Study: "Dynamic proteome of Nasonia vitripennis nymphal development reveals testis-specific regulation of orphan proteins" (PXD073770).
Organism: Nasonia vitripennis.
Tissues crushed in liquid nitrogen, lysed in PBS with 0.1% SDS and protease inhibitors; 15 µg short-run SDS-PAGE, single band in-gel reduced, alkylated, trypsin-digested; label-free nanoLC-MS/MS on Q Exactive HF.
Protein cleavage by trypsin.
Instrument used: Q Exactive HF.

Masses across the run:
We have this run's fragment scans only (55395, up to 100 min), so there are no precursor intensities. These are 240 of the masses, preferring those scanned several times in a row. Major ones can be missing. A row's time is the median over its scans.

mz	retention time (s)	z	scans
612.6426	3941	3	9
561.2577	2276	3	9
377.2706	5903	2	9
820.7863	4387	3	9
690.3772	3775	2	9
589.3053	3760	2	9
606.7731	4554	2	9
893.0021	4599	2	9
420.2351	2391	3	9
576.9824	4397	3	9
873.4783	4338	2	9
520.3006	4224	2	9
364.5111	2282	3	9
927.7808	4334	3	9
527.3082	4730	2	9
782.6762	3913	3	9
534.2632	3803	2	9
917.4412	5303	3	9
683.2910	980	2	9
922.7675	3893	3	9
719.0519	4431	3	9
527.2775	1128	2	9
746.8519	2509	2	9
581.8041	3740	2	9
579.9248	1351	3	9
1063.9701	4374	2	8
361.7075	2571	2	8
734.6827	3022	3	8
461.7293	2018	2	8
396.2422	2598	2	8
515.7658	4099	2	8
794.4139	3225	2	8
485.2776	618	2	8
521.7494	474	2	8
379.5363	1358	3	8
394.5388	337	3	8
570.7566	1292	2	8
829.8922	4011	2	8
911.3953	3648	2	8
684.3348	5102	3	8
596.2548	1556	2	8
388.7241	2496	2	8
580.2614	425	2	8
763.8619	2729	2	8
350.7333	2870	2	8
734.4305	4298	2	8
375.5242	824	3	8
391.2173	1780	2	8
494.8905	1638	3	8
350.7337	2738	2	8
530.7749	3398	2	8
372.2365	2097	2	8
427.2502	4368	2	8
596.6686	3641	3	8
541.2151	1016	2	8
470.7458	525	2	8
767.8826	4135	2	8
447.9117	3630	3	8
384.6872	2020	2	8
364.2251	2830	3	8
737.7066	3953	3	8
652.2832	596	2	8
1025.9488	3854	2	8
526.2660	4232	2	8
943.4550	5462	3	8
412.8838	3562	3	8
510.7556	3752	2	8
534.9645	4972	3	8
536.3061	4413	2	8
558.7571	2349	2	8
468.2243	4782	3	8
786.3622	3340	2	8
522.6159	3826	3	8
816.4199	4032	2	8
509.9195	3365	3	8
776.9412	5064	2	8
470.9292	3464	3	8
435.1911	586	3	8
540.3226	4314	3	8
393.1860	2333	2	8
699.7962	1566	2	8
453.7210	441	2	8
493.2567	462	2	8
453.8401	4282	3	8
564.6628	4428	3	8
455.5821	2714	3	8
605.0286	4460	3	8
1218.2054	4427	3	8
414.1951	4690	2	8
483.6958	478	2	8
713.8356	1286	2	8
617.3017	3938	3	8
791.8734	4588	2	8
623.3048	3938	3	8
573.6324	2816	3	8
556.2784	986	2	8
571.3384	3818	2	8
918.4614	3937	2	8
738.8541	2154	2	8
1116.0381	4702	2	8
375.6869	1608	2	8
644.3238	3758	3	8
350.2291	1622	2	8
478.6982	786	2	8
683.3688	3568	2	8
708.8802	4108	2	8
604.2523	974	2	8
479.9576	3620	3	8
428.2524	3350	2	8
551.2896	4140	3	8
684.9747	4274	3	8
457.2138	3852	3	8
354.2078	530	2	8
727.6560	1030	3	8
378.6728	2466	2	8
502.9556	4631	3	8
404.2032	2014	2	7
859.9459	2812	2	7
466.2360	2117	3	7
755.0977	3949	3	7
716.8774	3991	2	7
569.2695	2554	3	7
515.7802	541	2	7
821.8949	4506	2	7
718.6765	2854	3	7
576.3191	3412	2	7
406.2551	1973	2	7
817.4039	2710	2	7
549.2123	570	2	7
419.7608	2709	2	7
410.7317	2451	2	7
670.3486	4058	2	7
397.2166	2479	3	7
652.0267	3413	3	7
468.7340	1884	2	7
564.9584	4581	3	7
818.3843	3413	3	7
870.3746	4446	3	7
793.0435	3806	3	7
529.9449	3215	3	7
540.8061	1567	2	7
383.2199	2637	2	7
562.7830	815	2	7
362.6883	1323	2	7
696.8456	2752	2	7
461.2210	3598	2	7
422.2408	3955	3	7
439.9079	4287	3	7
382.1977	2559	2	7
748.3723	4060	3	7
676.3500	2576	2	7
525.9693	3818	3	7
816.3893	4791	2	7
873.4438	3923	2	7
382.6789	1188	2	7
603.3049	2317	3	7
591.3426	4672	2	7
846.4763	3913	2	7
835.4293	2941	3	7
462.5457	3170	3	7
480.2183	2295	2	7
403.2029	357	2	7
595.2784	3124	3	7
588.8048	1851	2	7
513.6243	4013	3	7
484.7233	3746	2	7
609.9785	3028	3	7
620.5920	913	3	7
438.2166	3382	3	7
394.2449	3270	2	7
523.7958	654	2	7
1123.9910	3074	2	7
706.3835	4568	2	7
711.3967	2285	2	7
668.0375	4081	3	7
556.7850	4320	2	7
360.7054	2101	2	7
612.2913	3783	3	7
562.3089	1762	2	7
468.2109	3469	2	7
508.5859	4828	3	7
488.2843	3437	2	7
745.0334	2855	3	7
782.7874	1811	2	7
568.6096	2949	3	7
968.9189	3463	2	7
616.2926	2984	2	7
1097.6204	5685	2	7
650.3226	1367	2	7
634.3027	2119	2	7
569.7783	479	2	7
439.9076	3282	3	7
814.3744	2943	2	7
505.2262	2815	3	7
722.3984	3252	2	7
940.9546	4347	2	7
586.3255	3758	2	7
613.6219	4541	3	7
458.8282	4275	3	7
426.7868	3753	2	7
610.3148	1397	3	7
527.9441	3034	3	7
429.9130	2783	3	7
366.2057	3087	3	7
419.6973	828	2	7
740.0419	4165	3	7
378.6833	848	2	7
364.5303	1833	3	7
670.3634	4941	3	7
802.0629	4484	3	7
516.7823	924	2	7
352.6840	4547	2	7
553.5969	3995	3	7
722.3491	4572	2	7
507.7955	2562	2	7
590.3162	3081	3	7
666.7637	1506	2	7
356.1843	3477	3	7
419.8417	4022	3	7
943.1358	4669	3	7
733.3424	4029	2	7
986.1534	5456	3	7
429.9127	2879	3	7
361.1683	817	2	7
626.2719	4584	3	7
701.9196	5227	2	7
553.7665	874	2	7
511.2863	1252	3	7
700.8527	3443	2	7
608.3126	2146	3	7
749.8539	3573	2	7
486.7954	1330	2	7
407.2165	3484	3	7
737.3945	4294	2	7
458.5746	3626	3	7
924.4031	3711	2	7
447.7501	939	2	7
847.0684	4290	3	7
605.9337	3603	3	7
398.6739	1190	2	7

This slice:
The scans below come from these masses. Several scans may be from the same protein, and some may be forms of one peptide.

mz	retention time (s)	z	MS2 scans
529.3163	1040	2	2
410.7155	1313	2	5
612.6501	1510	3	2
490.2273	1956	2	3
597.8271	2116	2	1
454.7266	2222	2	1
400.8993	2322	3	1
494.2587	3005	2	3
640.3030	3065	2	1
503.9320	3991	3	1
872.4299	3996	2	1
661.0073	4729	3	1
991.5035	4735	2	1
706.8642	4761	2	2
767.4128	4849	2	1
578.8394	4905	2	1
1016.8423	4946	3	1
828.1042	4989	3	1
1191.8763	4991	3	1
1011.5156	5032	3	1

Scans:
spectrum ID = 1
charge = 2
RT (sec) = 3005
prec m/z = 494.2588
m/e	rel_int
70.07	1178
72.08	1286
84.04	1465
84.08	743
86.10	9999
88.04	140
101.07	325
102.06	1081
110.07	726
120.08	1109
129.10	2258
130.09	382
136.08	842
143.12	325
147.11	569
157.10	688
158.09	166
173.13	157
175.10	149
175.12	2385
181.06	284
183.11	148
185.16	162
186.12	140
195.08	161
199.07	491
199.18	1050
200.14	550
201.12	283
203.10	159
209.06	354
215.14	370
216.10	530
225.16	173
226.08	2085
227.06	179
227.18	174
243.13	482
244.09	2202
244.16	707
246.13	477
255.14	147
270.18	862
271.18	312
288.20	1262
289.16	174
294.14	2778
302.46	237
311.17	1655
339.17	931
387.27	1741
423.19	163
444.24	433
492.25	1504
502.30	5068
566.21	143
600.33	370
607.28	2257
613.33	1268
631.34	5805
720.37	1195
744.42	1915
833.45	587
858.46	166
Suggested sequence: ENIEDVIR (99%)
Ion assignments: 72.08 [immonium V] | 84.04 [immonium E-18] | 86.10 [immonium L/I] | 88.04 [immonium D] | 102.06 [a1] | 158.09 [y1-17] | 175.12 [y1] | 215.14 [int(IE-28)] | 216.10 [a2] | 226.08 [b2-18] | 227.06 [b2-17] | 243.13 [int(IE)] | 244.09 [b2] | 271.18 [y2-17] | 288.20 [y2] | 339.17 [b3-18] | 387.27 [y3] | 502.30 [y4] | 613.33 [y5-18] | 631.34 [y5] | 744.42 [y6] | 858.46 [y7]

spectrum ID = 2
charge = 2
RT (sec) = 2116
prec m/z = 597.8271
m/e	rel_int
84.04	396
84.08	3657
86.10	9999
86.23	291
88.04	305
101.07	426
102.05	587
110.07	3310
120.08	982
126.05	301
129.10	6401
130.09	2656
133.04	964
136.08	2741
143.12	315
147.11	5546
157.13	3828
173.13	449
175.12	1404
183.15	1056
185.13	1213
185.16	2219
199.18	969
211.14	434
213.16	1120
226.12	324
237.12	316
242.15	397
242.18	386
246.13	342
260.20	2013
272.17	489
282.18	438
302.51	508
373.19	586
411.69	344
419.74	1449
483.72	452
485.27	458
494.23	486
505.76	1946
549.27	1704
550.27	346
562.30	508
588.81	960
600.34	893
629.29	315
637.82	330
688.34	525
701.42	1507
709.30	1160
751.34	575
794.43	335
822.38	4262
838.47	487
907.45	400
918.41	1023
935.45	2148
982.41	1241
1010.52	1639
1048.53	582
Suggested sequence: AIGDHGAAEILK (99%)
Ion assignments: 84.04 [immonium E-18] | 84.08 [immonium K-17] | 86.10 [immonium L/I] | 88.04 [immonium D] | 102.05 [immonium E] | 110.07 [immonium H] | 129.10 [y1-18] | 130.09 [y1-17] | 147.11 [y1] | 157.13 [a2] | 185.13 [b2] | 242.15 [b3] | 242.18 [y2-18] | 260.20 [y2] | 411.69 [b9^2+] | 419.74 [y8^2+] | 494.23 [b5] | 505.76 [y10^2+] | 562.30 [y11^2+] | 588.81 [precursor-18^2+] | 701.42 [y7] | 822.38 [b9] | 838.47 [y8] | 935.45 [b10] | 1010.52 [y10] | 1048.53 [b11]

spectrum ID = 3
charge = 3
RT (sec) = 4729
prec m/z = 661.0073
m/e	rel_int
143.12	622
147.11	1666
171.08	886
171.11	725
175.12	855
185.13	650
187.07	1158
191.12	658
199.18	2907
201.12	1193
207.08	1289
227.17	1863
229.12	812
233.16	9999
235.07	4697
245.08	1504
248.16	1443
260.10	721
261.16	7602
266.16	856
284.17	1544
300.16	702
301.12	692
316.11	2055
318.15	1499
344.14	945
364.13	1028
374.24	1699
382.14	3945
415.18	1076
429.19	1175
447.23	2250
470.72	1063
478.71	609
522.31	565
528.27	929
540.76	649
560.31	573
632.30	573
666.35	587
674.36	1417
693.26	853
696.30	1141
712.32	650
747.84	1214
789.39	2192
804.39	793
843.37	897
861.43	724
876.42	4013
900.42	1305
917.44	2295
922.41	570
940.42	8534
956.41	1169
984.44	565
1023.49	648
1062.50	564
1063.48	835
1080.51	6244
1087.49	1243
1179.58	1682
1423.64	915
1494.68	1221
Suggested sequence: LFLLADEVYQDNIYHK (99%)
Ion assignments: 147.11 [y1] | 185.13 [int(LA)] | 187.07 [int(AD)] | 199.18 [int(LL-28)] | 201.12 [int(EV-28)] | 227.17 [int(LL)] | 229.12 [int(EV)] | 233.16 [a2] | 245.08 [int(DE)] | 261.16 [b2] | 266.16 [y2-18] | 284.17 [y2] | 316.11 [int(ADE)] | 344.14 [int(DEV)] | 374.24 [b3] | 415.18 [int(ADEV)] | 447.23 [y3] | 540.76 [y8^2+] | 560.31 [y4] | 674.36 [y5] | 747.84 [y12^2+] | 789.39 [y6] | 804.39 [y13^2+] | 900.42 [y7-17] | 917.44 [y7] | 1062.50 [y8-18] | 1063.48 [y8-17] | 1080.51 [y8] | 1179.58 [y9] | 1423.64 [y11] | 1494.68 [y12]
Further peaks fit a co-eluting peptide: M[Oxidation]SFPFWM[Oxidation]DTK, charge 2, m/z 661.28; its peaks: 235.07 [b2] | 248.16 [y2] | 382.14 [b3] | 696.30 [y5] | 843.37 [y6] | 940.42 [y7] | 1087.49 [y8]

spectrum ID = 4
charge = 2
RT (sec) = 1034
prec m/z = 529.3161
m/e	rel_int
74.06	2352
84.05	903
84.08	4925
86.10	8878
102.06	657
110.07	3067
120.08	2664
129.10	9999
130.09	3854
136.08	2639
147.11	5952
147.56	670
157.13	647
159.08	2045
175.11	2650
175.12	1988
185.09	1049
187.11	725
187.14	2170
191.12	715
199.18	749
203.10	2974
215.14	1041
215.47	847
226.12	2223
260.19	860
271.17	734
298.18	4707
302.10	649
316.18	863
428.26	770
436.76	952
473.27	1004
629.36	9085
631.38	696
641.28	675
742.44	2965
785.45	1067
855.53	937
Suggested sequence: TTILPQKEK (99%)
Ion assignments: 74.06 [a1] | 84.05 [immonium E-18] | 84.08 [immonium K-17] | 86.10 [immonium L/I] | 102.06 [immonium E] | 129.10 [y1-18] | 130.09 [y1-17] | 147.11 [y1] | 175.11 [a2] | 185.09 [b2-18] | 187.14 [int(TI-28)] | 203.10 [b2] | 215.14 [int(TI)] | 226.12 [int(PQ)] | 298.18 [b3-18] | 316.18 [b3] | 428.26 [y7^2+] | 629.36 [y5] | 742.44 [y6] | 855.53 [y7]

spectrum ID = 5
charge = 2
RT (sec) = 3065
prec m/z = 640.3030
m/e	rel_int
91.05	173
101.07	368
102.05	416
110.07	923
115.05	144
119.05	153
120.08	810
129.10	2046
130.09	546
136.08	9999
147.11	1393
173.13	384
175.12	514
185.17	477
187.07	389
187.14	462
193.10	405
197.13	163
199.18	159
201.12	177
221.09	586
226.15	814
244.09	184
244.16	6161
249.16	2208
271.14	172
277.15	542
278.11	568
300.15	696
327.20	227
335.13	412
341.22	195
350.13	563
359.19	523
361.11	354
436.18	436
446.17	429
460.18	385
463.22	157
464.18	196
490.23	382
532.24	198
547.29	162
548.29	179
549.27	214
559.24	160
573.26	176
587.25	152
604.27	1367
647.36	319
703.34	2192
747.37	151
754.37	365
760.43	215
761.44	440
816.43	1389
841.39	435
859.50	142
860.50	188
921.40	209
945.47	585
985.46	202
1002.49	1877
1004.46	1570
Suggested sequence: GGYGEIVNMDPK (99%)
Ion assignments: 102.05 [immonium E] | 115.05 [b2] | 129.10 [y1-18] | 130.09 [y1-17] | 136.08 [immonium Y] | 147.11 [y1] | 187.07 [int(GE)] | 193.10 [int(GY-28)] | 221.09 [int(GY)] | 226.15 [y2-18] | 244.16 [y2] | 278.11 [b3] | 300.15 [int(GEI)] | 327.20 [int(IVN)] | 335.13 [b4] | 350.13 [int(YGE)] | 359.19 [y3] | 361.11 [int(NMD)] | 436.18 [a5] | 446.17 [b5-18] | 460.18 [int(VNMD)] | 463.22 [int(YGEI)] | 464.18 [b5] | 490.23 [y4] | 559.24 [b6-18] | 587.25 [y5-17] | 604.27 [y5] | 703.34 [y6] | 816.43 [y7] | 921.40 [b9] | 945.47 [y8] | 985.46 [y9-17] | 1002.49 [y9]

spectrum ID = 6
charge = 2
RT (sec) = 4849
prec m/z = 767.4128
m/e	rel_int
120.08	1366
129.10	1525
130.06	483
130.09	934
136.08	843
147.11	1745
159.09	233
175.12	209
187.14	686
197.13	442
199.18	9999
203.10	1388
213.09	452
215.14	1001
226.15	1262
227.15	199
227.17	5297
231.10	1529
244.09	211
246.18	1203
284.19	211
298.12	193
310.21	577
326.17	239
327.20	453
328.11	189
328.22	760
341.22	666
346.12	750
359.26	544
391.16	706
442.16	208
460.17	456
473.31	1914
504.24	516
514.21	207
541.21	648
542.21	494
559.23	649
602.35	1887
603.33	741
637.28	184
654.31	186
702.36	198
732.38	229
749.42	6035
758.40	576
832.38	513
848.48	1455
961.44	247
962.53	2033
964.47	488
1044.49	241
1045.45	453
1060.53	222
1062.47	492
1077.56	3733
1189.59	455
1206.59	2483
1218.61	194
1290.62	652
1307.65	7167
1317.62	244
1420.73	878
Suggested sequence: ILTEDNVFENLVK (99%)
Ion assignments: 120.08 [immonium F] | 129.10 [y1-18] | 130.09 [y1-17] | 147.11 [y1] | 187.14 [int(LT-28)] | 197.13 [int(LT-18)] | 199.18 [a2] | 203.10 [int(TE-28)] | 213.09 [int(TE-18)] | 215.14 [int(LT)] | 227.17 [b2] | 231.10 [int(TE)] | 244.09 [int(EN)] | 246.18 [y2] | 310.21 [b3-18] | 327.20 [int(NLV)] | 328.22 [b3] | 346.12 [int(TED)] | 359.26 [y3] | 391.16 [int(FEN)] | 460.17 [int(TEDN)] | 473.31 [y4] | 504.24 [int(FENL)] | 602.35 [y5] | 732.38 [y6-17] | 749.42 [y6] | 758.40 [precursor-18^2+] | 848.48 [y7] | 962.53 [y8] | 1044.49 [b9-17] | 1060.53 [y9-17] | 1077.56 [y9] | 1206.59 [y10] | 1290.62 [y11-17] | 1307.65 [y11] | 1420.73 [y12]

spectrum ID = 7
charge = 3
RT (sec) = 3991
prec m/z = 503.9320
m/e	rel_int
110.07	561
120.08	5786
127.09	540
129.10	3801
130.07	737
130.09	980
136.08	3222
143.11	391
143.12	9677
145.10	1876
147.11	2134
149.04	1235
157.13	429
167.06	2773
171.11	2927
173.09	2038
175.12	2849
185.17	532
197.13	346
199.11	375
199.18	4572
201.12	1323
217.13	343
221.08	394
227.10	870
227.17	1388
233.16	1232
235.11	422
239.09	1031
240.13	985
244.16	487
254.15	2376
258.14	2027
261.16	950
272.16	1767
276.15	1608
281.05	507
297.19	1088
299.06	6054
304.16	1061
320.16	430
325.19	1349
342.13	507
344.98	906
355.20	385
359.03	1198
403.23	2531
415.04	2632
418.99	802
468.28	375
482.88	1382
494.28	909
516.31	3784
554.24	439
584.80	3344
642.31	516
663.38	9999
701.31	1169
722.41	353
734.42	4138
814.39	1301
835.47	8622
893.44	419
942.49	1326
Suggested sequence: IIDPEKIFYDEK (99%)
Ion assignments: 120.08 [immonium F] | 129.10 [y1-18] | 130.09 [y1-17] | 136.08 [immonium Y] | 147.11 [y1] | 199.18 [a2] | 227.17 [b2] | 258.14 [y2-18] | 276.15 [y2] | 342.13 [int(DPE)] | 355.20 [int(PEK)] | 468.28 [int(PEKI)] | 554.24 [y4] | 584.80 [y9^2+] | 642.31 [y10^2+] | 701.31 [y5] | 814.39 [y6] | 942.49 [y7]
Further peaks fit a co-eluting peptide: GITAFLVER, charge 2, m/z 503.29; its peaks: 171.11 [b2] | 175.12 [y1] | 272.16 [b3] | 304.16 [y2] | 403.23 [y3] | 516.31 [y4] | 663.38 [y5] | 734.42 [y6] | 835.47 [y7]

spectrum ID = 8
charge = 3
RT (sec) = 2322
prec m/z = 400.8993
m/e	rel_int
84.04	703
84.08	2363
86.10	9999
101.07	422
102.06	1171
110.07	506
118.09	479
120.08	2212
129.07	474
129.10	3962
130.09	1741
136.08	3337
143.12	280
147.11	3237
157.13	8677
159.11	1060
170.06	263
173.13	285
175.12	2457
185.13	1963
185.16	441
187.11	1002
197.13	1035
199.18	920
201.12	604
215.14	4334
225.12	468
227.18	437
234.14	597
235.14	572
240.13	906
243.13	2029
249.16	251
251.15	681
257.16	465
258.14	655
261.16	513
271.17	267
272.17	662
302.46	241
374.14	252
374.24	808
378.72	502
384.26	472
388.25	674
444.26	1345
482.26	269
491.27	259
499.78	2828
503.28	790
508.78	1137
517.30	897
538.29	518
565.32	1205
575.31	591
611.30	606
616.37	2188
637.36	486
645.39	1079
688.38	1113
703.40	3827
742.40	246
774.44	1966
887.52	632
Suggested sequence: ALEIEKELQK (99%)
Ion assignments: 84.04 [immonium E-18] | 84.08 [immonium K-17] | 86.10 [immonium L/I] | 101.07 [immonium Q] | 102.06 [immonium E] | 129.10 [y1-18] | 130.09 [y1-17] | 147.11 [y1] | 157.13 [a2] | 185.13 [b2] | 215.14 [int(LE-28)] | 225.12 [int(LE-18)] | 243.13 [int(LE)] | 257.16 [y2-18] | 258.14 [y2-17] | 378.72 [y6-18^2+] | 388.25 [y3] | 444.26 [y7^2+] | 499.78 [y8-18^2+] | 508.78 [y8^2+] | 517.30 [y4] | 538.29 [b5-18] | 565.32 [y9^2+] | 645.39 [y5] | 774.44 [y6] | 887.52 [y7]
Further peaks fit a co-eluting peptide: VSLELGGK, charge 2, m/z 401.74; its peaks: 187.11 [b2] | 261.16 [y3] | 374.24 [y4] | 503.28 [y5] | 616.37 [y6] | 703.40 [y7]

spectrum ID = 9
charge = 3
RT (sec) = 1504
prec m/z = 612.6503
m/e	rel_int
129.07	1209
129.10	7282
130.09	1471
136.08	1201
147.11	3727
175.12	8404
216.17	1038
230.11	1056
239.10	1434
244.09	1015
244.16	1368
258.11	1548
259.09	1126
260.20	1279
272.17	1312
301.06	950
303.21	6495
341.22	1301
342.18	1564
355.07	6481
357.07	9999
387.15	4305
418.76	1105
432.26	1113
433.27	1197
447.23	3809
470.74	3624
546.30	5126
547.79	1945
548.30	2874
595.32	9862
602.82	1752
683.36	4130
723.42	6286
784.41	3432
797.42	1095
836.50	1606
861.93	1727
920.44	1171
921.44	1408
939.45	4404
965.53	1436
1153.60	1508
Suggested sequence: IEERPANELTHVNGTR (99%)
Ion assignments: 175.12 [y1] | 342.18 [y6^2+] | 447.23 [y4] | 546.30 [y5] | 683.36 [y6] | 784.41 [y7] | 797.42 [y14^2+] | 861.93 [y15^2+] | 921.44 [b8-18] | 939.45 [b8] | 1153.60 [b10]

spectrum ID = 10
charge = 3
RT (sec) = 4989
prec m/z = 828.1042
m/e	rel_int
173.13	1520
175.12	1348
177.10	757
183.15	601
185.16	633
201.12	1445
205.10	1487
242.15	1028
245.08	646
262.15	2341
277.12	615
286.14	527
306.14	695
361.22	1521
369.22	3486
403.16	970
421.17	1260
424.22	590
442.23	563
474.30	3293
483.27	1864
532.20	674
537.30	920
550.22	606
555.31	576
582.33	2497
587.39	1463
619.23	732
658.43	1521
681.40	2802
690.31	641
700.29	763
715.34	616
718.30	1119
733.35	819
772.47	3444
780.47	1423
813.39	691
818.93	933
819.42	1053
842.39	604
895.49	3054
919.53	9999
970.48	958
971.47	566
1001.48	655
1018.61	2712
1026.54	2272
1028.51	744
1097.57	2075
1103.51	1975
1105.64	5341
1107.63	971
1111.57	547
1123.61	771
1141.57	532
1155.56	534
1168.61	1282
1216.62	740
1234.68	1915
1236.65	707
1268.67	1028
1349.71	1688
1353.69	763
Suggested sequence: SISATLC[Carbamidomethyl]PTVVGQAAMDVVVNPPR (90%)
Ion assignments: 173.13 [a2] | 175.12 [y1] | 201.12 [b2] | 369.22 [y3] | 442.23 [b5-18] | 483.27 [y4] | 555.31 [b6-18] | 582.33 [y5] | 681.40 [y6] | 715.34 [b7-18] | 733.35 [b7] | 780.47 [y7] | 895.49 [y8] | 1026.54 [y9] | 1097.57 [y10] | 1111.57 [b11-18] | 1141.57 [y22^2+] | 1168.61 [y11] | 1353.69 [y13]
Further peaks fit a co-eluting peptide: FGTDESVFNAILVSR, charge 2, m/z 827.93; its peaks: 205.10 [b2] | 262.15 [y2] | 306.14 [b3] | 361.22 [y3] | 421.17 [b4] | 474.30 [y4] | 550.22 [b5] | 587.39 [y5] | 658.43 [y6] | 772.47 [y7] | 919.53 [y8] | 1105.64 [y10] | 1234.68 [y11] | 1349.71 [y12]

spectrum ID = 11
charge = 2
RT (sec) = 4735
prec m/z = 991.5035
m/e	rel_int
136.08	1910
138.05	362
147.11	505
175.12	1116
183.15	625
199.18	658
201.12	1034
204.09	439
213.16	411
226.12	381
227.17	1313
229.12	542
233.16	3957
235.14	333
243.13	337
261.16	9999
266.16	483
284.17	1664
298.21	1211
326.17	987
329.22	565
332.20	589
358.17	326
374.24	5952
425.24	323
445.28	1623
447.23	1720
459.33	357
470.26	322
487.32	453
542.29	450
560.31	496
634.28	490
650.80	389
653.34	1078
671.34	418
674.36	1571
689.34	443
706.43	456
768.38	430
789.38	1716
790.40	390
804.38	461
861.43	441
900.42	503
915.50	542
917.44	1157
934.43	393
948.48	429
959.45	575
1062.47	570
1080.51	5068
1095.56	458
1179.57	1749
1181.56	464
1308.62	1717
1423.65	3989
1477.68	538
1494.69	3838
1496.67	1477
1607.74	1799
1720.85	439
Suggested sequence: LFLLADEVYQDNIYHK via the M+1 peak (99%)
Ion assignments: 136.08 [immonium Y] | 147.11 [y1] | 199.18 [int(LL-28)] | 201.12 [int(EV-28)] | 227.17 [int(LL)] | 229.12 [int(EV)] | 233.16 [a2] | 261.16 [b2] | 266.16 [y2-18] | 284.17 [y2] | 298.21 [int(LLA)] | 374.24 [b3] | 445.28 [int(FLLA)] | 447.23 [y3] | 459.33 [a4] | 487.32 [b4] | 560.31 [y4] | 674.36 [y5] | 789.38 [y6] | 804.38 [y13^2+] | 900.42 [y7-17] | 917.44 [y7] | 1080.51 [y8] | 1179.57 [y9] | 1308.62 [y10] | 1423.65 [y11] | 1477.68 [y12-17] | 1494.69 [y12] | 1607.74 [y13] | 1720.85 [y14]

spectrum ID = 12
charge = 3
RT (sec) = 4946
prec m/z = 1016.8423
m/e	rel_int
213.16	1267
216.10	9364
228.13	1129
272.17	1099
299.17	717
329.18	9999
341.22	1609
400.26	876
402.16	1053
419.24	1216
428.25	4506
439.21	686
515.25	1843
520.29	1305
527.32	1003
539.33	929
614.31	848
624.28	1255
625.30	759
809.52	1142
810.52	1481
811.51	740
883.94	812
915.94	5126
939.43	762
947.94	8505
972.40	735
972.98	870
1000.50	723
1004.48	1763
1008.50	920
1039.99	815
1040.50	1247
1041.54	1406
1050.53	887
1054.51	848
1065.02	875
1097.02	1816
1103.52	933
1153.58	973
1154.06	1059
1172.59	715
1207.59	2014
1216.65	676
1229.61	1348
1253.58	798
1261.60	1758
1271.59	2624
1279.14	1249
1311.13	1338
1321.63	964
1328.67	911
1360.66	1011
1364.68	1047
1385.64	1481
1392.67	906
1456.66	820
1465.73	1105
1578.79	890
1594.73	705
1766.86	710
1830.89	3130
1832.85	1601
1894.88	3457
Suggested sequence: SQLVVDTLNAIPGFHANPAM[Oxidation]GAM[Oxidation]YVFPR (99%)
Ion assignments: 213.16 [int(LV)] | 216.10 [b2] | 228.13 [int(LN)] | 272.17 [y2] | 299.17 [int(LNA)] | 329.18 [b3] | 341.22 [int(QLV)] | 419.24 [y3] | 428.25 [b4] | 439.21 [int(PGFH)] | 527.32 [b5] | 915.94 [y17-64^2+] | 939.43 [y8-17] | 947.94 [y17^2+] | 1004.48 [y18^2+] | 1039.99 [y19^2+] | 1040.50 [y19^2+ isotope] | 1041.54 [b10] | 1065.02 [y20-64^2+] | 1097.02 [y20^2+] | 1153.58 [y21^2+] | 1207.59 [y11-64] | 1261.60 [y23^2+] | 1271.59 [y11] | 1279.14 [y24-64^2+] | 1311.13 [y24^2+] | 1321.63 [y12-64] | 1328.67 [y25-64^2+] | 1360.66 [y25^2+] | 1385.64 [y12] | 1392.67 [y13-64] | 1456.66 [y13] | 1894.88 [y17]

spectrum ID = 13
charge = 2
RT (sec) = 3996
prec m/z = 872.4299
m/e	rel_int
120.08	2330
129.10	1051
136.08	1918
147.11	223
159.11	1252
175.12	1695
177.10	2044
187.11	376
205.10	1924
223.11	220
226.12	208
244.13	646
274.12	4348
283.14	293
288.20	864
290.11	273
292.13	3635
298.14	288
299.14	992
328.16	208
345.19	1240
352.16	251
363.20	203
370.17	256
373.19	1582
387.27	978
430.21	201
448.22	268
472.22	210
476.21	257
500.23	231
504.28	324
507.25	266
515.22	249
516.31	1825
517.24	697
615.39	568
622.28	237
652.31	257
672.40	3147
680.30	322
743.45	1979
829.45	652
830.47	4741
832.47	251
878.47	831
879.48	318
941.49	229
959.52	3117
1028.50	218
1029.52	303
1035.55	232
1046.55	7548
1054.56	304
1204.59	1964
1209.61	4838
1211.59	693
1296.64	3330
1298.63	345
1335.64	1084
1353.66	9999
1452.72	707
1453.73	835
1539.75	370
Suggested sequence: GFSVGSYSESAGVEVIR (99%)
Ion assignments: 120.08 [immonium F] | 136.08 [immonium Y] | 159.11 [int(SV-28)] | 175.12 [y1] | 177.10 [a2] | 187.11 [int(SV)] | 205.10 [b2] | 226.12 [int(SVG-18)] | 244.13 [int(SVG)] | 274.12 [b3-18] | 288.20 [y2] | 292.13 [b3] | 373.19 [b4-18] | 387.27 [y3] | 430.21 [b5-18] | 448.22 [b5] | 516.31 [y4] | 517.24 [b6-18] | 615.39 [y5] | 672.40 [y6] | 680.30 [b7-18] | 743.45 [y7] | 830.47 [y8] | 959.52 [y9] | 1029.52 [y10-17] | 1046.55 [y10] | 1209.61 [y11] | 1296.64 [y12] | 1335.64 [y13-18] | 1353.66 [y13] | 1452.72 [y14] | 1453.73 [y14 isotope] | 1539.75 [y15]

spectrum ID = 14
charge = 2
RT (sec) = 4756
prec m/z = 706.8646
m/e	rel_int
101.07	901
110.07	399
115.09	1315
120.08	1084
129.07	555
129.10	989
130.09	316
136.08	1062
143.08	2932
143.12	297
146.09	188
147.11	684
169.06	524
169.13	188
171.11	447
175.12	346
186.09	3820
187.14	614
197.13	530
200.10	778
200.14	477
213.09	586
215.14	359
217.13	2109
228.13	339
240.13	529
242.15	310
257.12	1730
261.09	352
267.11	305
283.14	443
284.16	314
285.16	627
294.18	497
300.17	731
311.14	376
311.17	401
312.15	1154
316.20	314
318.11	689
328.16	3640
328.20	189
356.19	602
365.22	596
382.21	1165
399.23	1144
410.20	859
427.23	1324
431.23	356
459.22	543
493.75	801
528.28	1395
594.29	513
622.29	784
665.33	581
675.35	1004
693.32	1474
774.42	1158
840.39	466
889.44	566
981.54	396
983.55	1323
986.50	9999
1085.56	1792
Suggested sequence: AAGQVPDVFYAFK (99%)
Ion assignments: 101.07 [immonium Q] | 115.09 [a2] | 120.08 [immonium F] | 129.07 [int(AG)] | 129.10 [y1-18] | 130.09 [y1-17] | 136.08 [immonium Y] | 143.08 [b2] | 147.11 [y1] | 169.13 [int(VP-28)] | 186.09 [int(GQ)] | 197.13 [int(VP)] | 200.10 [b3] | 200.14 [int(QV-28)] | 213.09 [int(PD)] | 228.13 [int(QV)] | 257.12 [int(AGQ)] | 285.16 [int(GQV)] | 294.18 [y2] | 300.17 [a4] | 311.14 [b4-17] | 312.15 [int(VPD)] | 328.16 [b4] | 356.19 [int(AGQV)] | 365.22 [y3] | 399.23 [a5] | 410.20 [b5-17] | 427.23 [b5] | 459.22 [int(PDVF)] | 493.75 [y8^2+] | 528.28 [y4] | 622.29 [b7-17] | 675.35 [y5] | 693.32 [int(PDVFYA)] | 774.42 [y6] | 889.44 [y7] | 986.50 [y8] | 1085.56 [y9]

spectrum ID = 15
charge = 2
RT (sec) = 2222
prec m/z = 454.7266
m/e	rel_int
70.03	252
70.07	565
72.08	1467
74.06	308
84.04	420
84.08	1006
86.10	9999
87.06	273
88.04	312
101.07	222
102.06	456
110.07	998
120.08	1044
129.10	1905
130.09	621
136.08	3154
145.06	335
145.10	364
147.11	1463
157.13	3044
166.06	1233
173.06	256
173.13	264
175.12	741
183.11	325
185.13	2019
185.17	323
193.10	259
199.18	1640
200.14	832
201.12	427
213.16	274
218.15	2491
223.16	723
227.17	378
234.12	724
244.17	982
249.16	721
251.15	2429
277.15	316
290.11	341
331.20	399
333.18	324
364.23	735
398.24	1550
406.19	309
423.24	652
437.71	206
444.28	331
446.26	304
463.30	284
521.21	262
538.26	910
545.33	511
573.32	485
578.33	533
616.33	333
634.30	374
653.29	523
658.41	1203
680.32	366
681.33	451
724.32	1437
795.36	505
Suggested sequence: LAADDFTR (99%)
Ion assignments: 74.06 [immonium T] | 86.10 [immonium L/I] | 88.04 [immonium D] | 120.08 [immonium F] | 157.13 [a2] | 175.12 [y1] | 185.13 [b2] | 423.24 [y3] | 538.26 [y4] | 653.29 [y5] | 724.32 [y6] | 795.36 [y7]
Further peaks fit a co-eluting peptide: IHLVLDAK, charge 2, m/z 454.78; its peaks: 147.11 [y1] | 218.15 [y2] | 251.15 [b2] | 333.18 [y3] | 364.23 [b3] | 446.26 [y4] | 463.30 [b4] | 545.33 [y5] | 658.41 [y6]

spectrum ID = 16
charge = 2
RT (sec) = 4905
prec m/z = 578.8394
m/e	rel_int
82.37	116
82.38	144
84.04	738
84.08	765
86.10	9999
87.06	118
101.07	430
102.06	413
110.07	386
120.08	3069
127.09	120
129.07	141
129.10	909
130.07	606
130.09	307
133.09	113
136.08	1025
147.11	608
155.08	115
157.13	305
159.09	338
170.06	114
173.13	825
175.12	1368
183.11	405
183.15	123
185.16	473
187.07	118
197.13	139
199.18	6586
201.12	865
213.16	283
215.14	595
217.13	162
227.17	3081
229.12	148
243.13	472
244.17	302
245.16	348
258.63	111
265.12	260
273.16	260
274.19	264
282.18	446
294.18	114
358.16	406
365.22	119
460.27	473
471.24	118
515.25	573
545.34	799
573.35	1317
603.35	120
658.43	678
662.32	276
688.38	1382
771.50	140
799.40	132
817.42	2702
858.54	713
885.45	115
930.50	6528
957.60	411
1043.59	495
Suggested sequence: IIIEDLWVR (99%)
Ion assignments: 84.04 [immonium E-18] | 86.10 [immonium L/I] | 102.06 [immonium E] | 159.09 [immonium W] | 175.12 [y1] | 199.18 [a2] | 201.12 [int(DL-28)] | 215.14 [int(IE-28)] | 227.17 [b2] | 229.12 [int(DL)] | 243.13 [int(IE)] | 274.19 [y2] | 358.16 [int(IED)] | 460.27 [y3] | 573.35 [y4] | 688.38 [y5] | 817.42 [y6] | 930.50 [y7] | 1043.59 [y8]

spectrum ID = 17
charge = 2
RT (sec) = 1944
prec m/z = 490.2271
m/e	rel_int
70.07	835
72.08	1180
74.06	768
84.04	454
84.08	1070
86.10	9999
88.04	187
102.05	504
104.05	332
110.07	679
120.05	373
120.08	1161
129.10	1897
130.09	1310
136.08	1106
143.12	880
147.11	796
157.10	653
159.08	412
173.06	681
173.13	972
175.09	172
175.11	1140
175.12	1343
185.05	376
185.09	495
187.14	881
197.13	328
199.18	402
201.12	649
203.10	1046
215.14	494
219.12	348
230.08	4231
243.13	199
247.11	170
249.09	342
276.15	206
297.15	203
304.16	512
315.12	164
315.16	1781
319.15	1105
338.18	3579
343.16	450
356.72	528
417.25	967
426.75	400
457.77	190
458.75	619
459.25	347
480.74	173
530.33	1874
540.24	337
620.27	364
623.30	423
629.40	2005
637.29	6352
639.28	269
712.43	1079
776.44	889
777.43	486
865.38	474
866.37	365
Suggested sequence: DGGIPSDYR (99%)
Ion assignments: 70.07 [immonium P] | 86.10 [immonium L/I] | 88.04 [a1] | 136.08 [immonium Y] | 157.10 [int(PS-28)] | 173.06 [b2] | 175.12 [y1] | 185.09 [int(PS)] | 230.08 [b3] | 315.16 [a4] | 319.15 [y5^2+] | 338.18 [y2] | 343.16 [b4] | 540.24 [y4] | 620.27 [y5-17] | 637.29 [y5]

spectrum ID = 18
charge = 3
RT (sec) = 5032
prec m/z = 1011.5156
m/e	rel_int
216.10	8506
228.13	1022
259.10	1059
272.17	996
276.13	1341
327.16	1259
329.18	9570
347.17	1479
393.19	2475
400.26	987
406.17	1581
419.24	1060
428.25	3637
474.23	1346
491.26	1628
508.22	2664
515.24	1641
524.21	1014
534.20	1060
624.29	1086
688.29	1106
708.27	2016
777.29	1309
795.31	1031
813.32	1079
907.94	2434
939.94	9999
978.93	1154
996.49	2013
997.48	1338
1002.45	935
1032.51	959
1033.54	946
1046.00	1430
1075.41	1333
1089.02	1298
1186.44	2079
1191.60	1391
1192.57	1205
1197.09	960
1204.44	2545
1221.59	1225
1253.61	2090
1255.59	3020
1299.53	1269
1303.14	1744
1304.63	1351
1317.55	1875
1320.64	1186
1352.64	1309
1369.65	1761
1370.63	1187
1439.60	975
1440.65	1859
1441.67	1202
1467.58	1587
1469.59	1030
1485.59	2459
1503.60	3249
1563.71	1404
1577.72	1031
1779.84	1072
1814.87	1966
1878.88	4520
Compared with scan 12, this peptide measures about 15.98 Da lighter. Shared peaks include that scan's b2, b3, b4, y2 and y3. Moved by the same mass, divided by the ion's charge: scan 12's y11 to 1255.59, y12 to 1369.65, y13 to 1440.65, y17 to 1878.88, y17^2+ to 939.94.
Suggested sequence: SQLVVDTLNAIPGFHANPAM[Oxidation]GAMYVFPR (50%); SQLVVDTLNAIPGFHANPAMGAM[Oxidation]YVFPR (35%)
Ion assignments (best match): 216.10 [b2] | 228.13 [int(LN)] | 272.17 [y2] | 329.18 [b3] | 400.26 [a4] | 419.24 [y3] | 428.25 [b4] | 624.29 [int(PGFHAN)] | 907.94 [y17-64^2+] | 939.94 [y17^2+] | 996.49 [y18^2+] | 1089.02 [y20^2+] | 1191.60 [y11-64] | 1253.61 [y23^2+] | 1255.59 [y11] | 1303.14 [y24^2+] | 1369.65 [y12] | 1440.65 [y13] | 1577.72 [y14] | 1814.87 [y17-64] | 1878.88 [y17]

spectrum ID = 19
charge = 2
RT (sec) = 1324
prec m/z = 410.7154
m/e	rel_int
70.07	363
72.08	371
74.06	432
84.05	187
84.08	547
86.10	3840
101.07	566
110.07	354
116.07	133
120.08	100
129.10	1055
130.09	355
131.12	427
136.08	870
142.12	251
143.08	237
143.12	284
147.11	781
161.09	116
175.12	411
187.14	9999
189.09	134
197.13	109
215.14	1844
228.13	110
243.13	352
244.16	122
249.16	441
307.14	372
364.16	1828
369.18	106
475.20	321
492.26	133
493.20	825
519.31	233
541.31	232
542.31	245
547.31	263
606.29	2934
Suggested sequence: TILEGC[Carbamidomethyl]K (99%)
Ion assignments: 74.06 [a1] | 84.05 [immonium E-18] | 84.08 [immonium K-17] | 86.10 [immonium L/I] | 129.10 [y1-18] | 130.09 [y1-17] | 147.11 [y1] | 187.14 [a2] | 197.13 [b2-18] | 215.14 [b2] | 243.13 [int(LE)] | 307.14 [y2] | 364.16 [y3] | 475.20 [y4-18] | 493.20 [y4] | 606.29 [y5]

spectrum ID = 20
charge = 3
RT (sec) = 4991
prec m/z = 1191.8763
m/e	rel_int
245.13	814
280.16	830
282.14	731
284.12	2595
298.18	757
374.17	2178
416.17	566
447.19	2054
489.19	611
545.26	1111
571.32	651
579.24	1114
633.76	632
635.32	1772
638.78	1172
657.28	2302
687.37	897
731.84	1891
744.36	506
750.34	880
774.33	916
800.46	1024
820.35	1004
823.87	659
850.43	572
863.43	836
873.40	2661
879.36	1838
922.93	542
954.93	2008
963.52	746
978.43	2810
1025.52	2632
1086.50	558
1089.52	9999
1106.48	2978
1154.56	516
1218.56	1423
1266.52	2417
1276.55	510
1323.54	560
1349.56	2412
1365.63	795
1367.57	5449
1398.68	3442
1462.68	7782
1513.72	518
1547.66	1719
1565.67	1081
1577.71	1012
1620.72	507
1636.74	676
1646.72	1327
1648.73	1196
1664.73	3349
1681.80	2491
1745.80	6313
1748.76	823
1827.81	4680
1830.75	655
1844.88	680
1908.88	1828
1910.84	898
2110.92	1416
Suggested sequence: none found

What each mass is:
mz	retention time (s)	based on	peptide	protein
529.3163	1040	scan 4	TTILPQKEK	alanine transaminase (A0A7M7GC84)
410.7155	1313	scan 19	TILEGC[Carbamidomethyl]K	alanine transaminase (A0A7M7GC84)
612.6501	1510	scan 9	IEERPANELTHVNGTR	Methylthioribose-1-phosphate isomerase (A0A7M7G608)
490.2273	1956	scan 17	DGGIPSDYR	alanine transaminase (A0A7M7GC84)
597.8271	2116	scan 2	AIGDHGAAEILK	Methylthioribose-1-phosphate isomerase (A0A7M7G608)
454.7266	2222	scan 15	LAADDFTR	Methylthioribose-1-phosphate isomerase (A0A7M7G608)
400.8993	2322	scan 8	ALEIEKELQK	alanine transaminase (A0A7M7GC84)
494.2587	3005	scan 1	ENIEDVIR	alanine transaminase (A0A7M7GC84)
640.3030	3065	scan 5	GGYGEIVNMDPK	alanine transaminase (A0A7M7GC84)
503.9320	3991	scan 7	IIDPEKIFYDEK	N-acetylglucosamine-6-phosphate deacetylase (A0A7M7Q8L4)
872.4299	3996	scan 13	GFSVGSYSESAGVEVIR	alanine transaminase (A0A7M7GC84)
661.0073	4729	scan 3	LFLLADEVYQDNIYHK	alanine transaminase (A0A7M7GC84)
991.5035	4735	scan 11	LFLLADEVYQDNIYHK via the M+1 peak	alanine transaminase (A0A7M7GC84)
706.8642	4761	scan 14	AAGQVPDVFYAFK	alanine transaminase (A0A7M7GC84)
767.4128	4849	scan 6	ILTEDNVFENLVK	alanine transaminase (A0A7M7GC84)
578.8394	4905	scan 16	IIIEDLWVR	N-acetylglucosamine-6-phosphate deacetylase (A0A7M7Q8L4)
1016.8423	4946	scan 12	SQLVVDTLNAIPGFHANPAM[Oxidation]GAM[Oxidation]YVFPR	alanine transaminase (A0A7M7GC84)
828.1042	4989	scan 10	SISATLC[Carbamidomethyl]PTVVGQAAMDVVVNPPR	alanine transaminase (A0A7M7GC84)
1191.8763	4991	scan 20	no label	-
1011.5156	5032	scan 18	SQLVVDTLNAIPGFHANPAM[Oxidation]GAMYVFPR (site uncertain)	alanine transaminase (A0A7M7GC84)

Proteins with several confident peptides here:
- Scans 1, 3, 4, 5, 6, 8, 10, 11, 12, 13, 14, 17, 18 and 19: 12 peptides of alanine transaminase (A0A7M7GC84). These scans cover residues 80-92, 105-114, 170-193, 204-212, 313-320, 327-342, 383-394, 402-425, 449-476, 489-501 and 527-535 of its 555 residues.
- Scans 2, 9 and 15: 3 peptides of Methylthioribose-1-phosphate isomerase (100114382, A0A7M7G608). These scans cover residues 97-104, 140-151 and 294-309 of its 350 residues.
- Scans 7 and 16: 2 peptides of N-acetylglucosamine-6-phosphate deacetylase (A0A7M7Q8L4). These scans cover residues 23-31 and 35-46 of its 409 residues.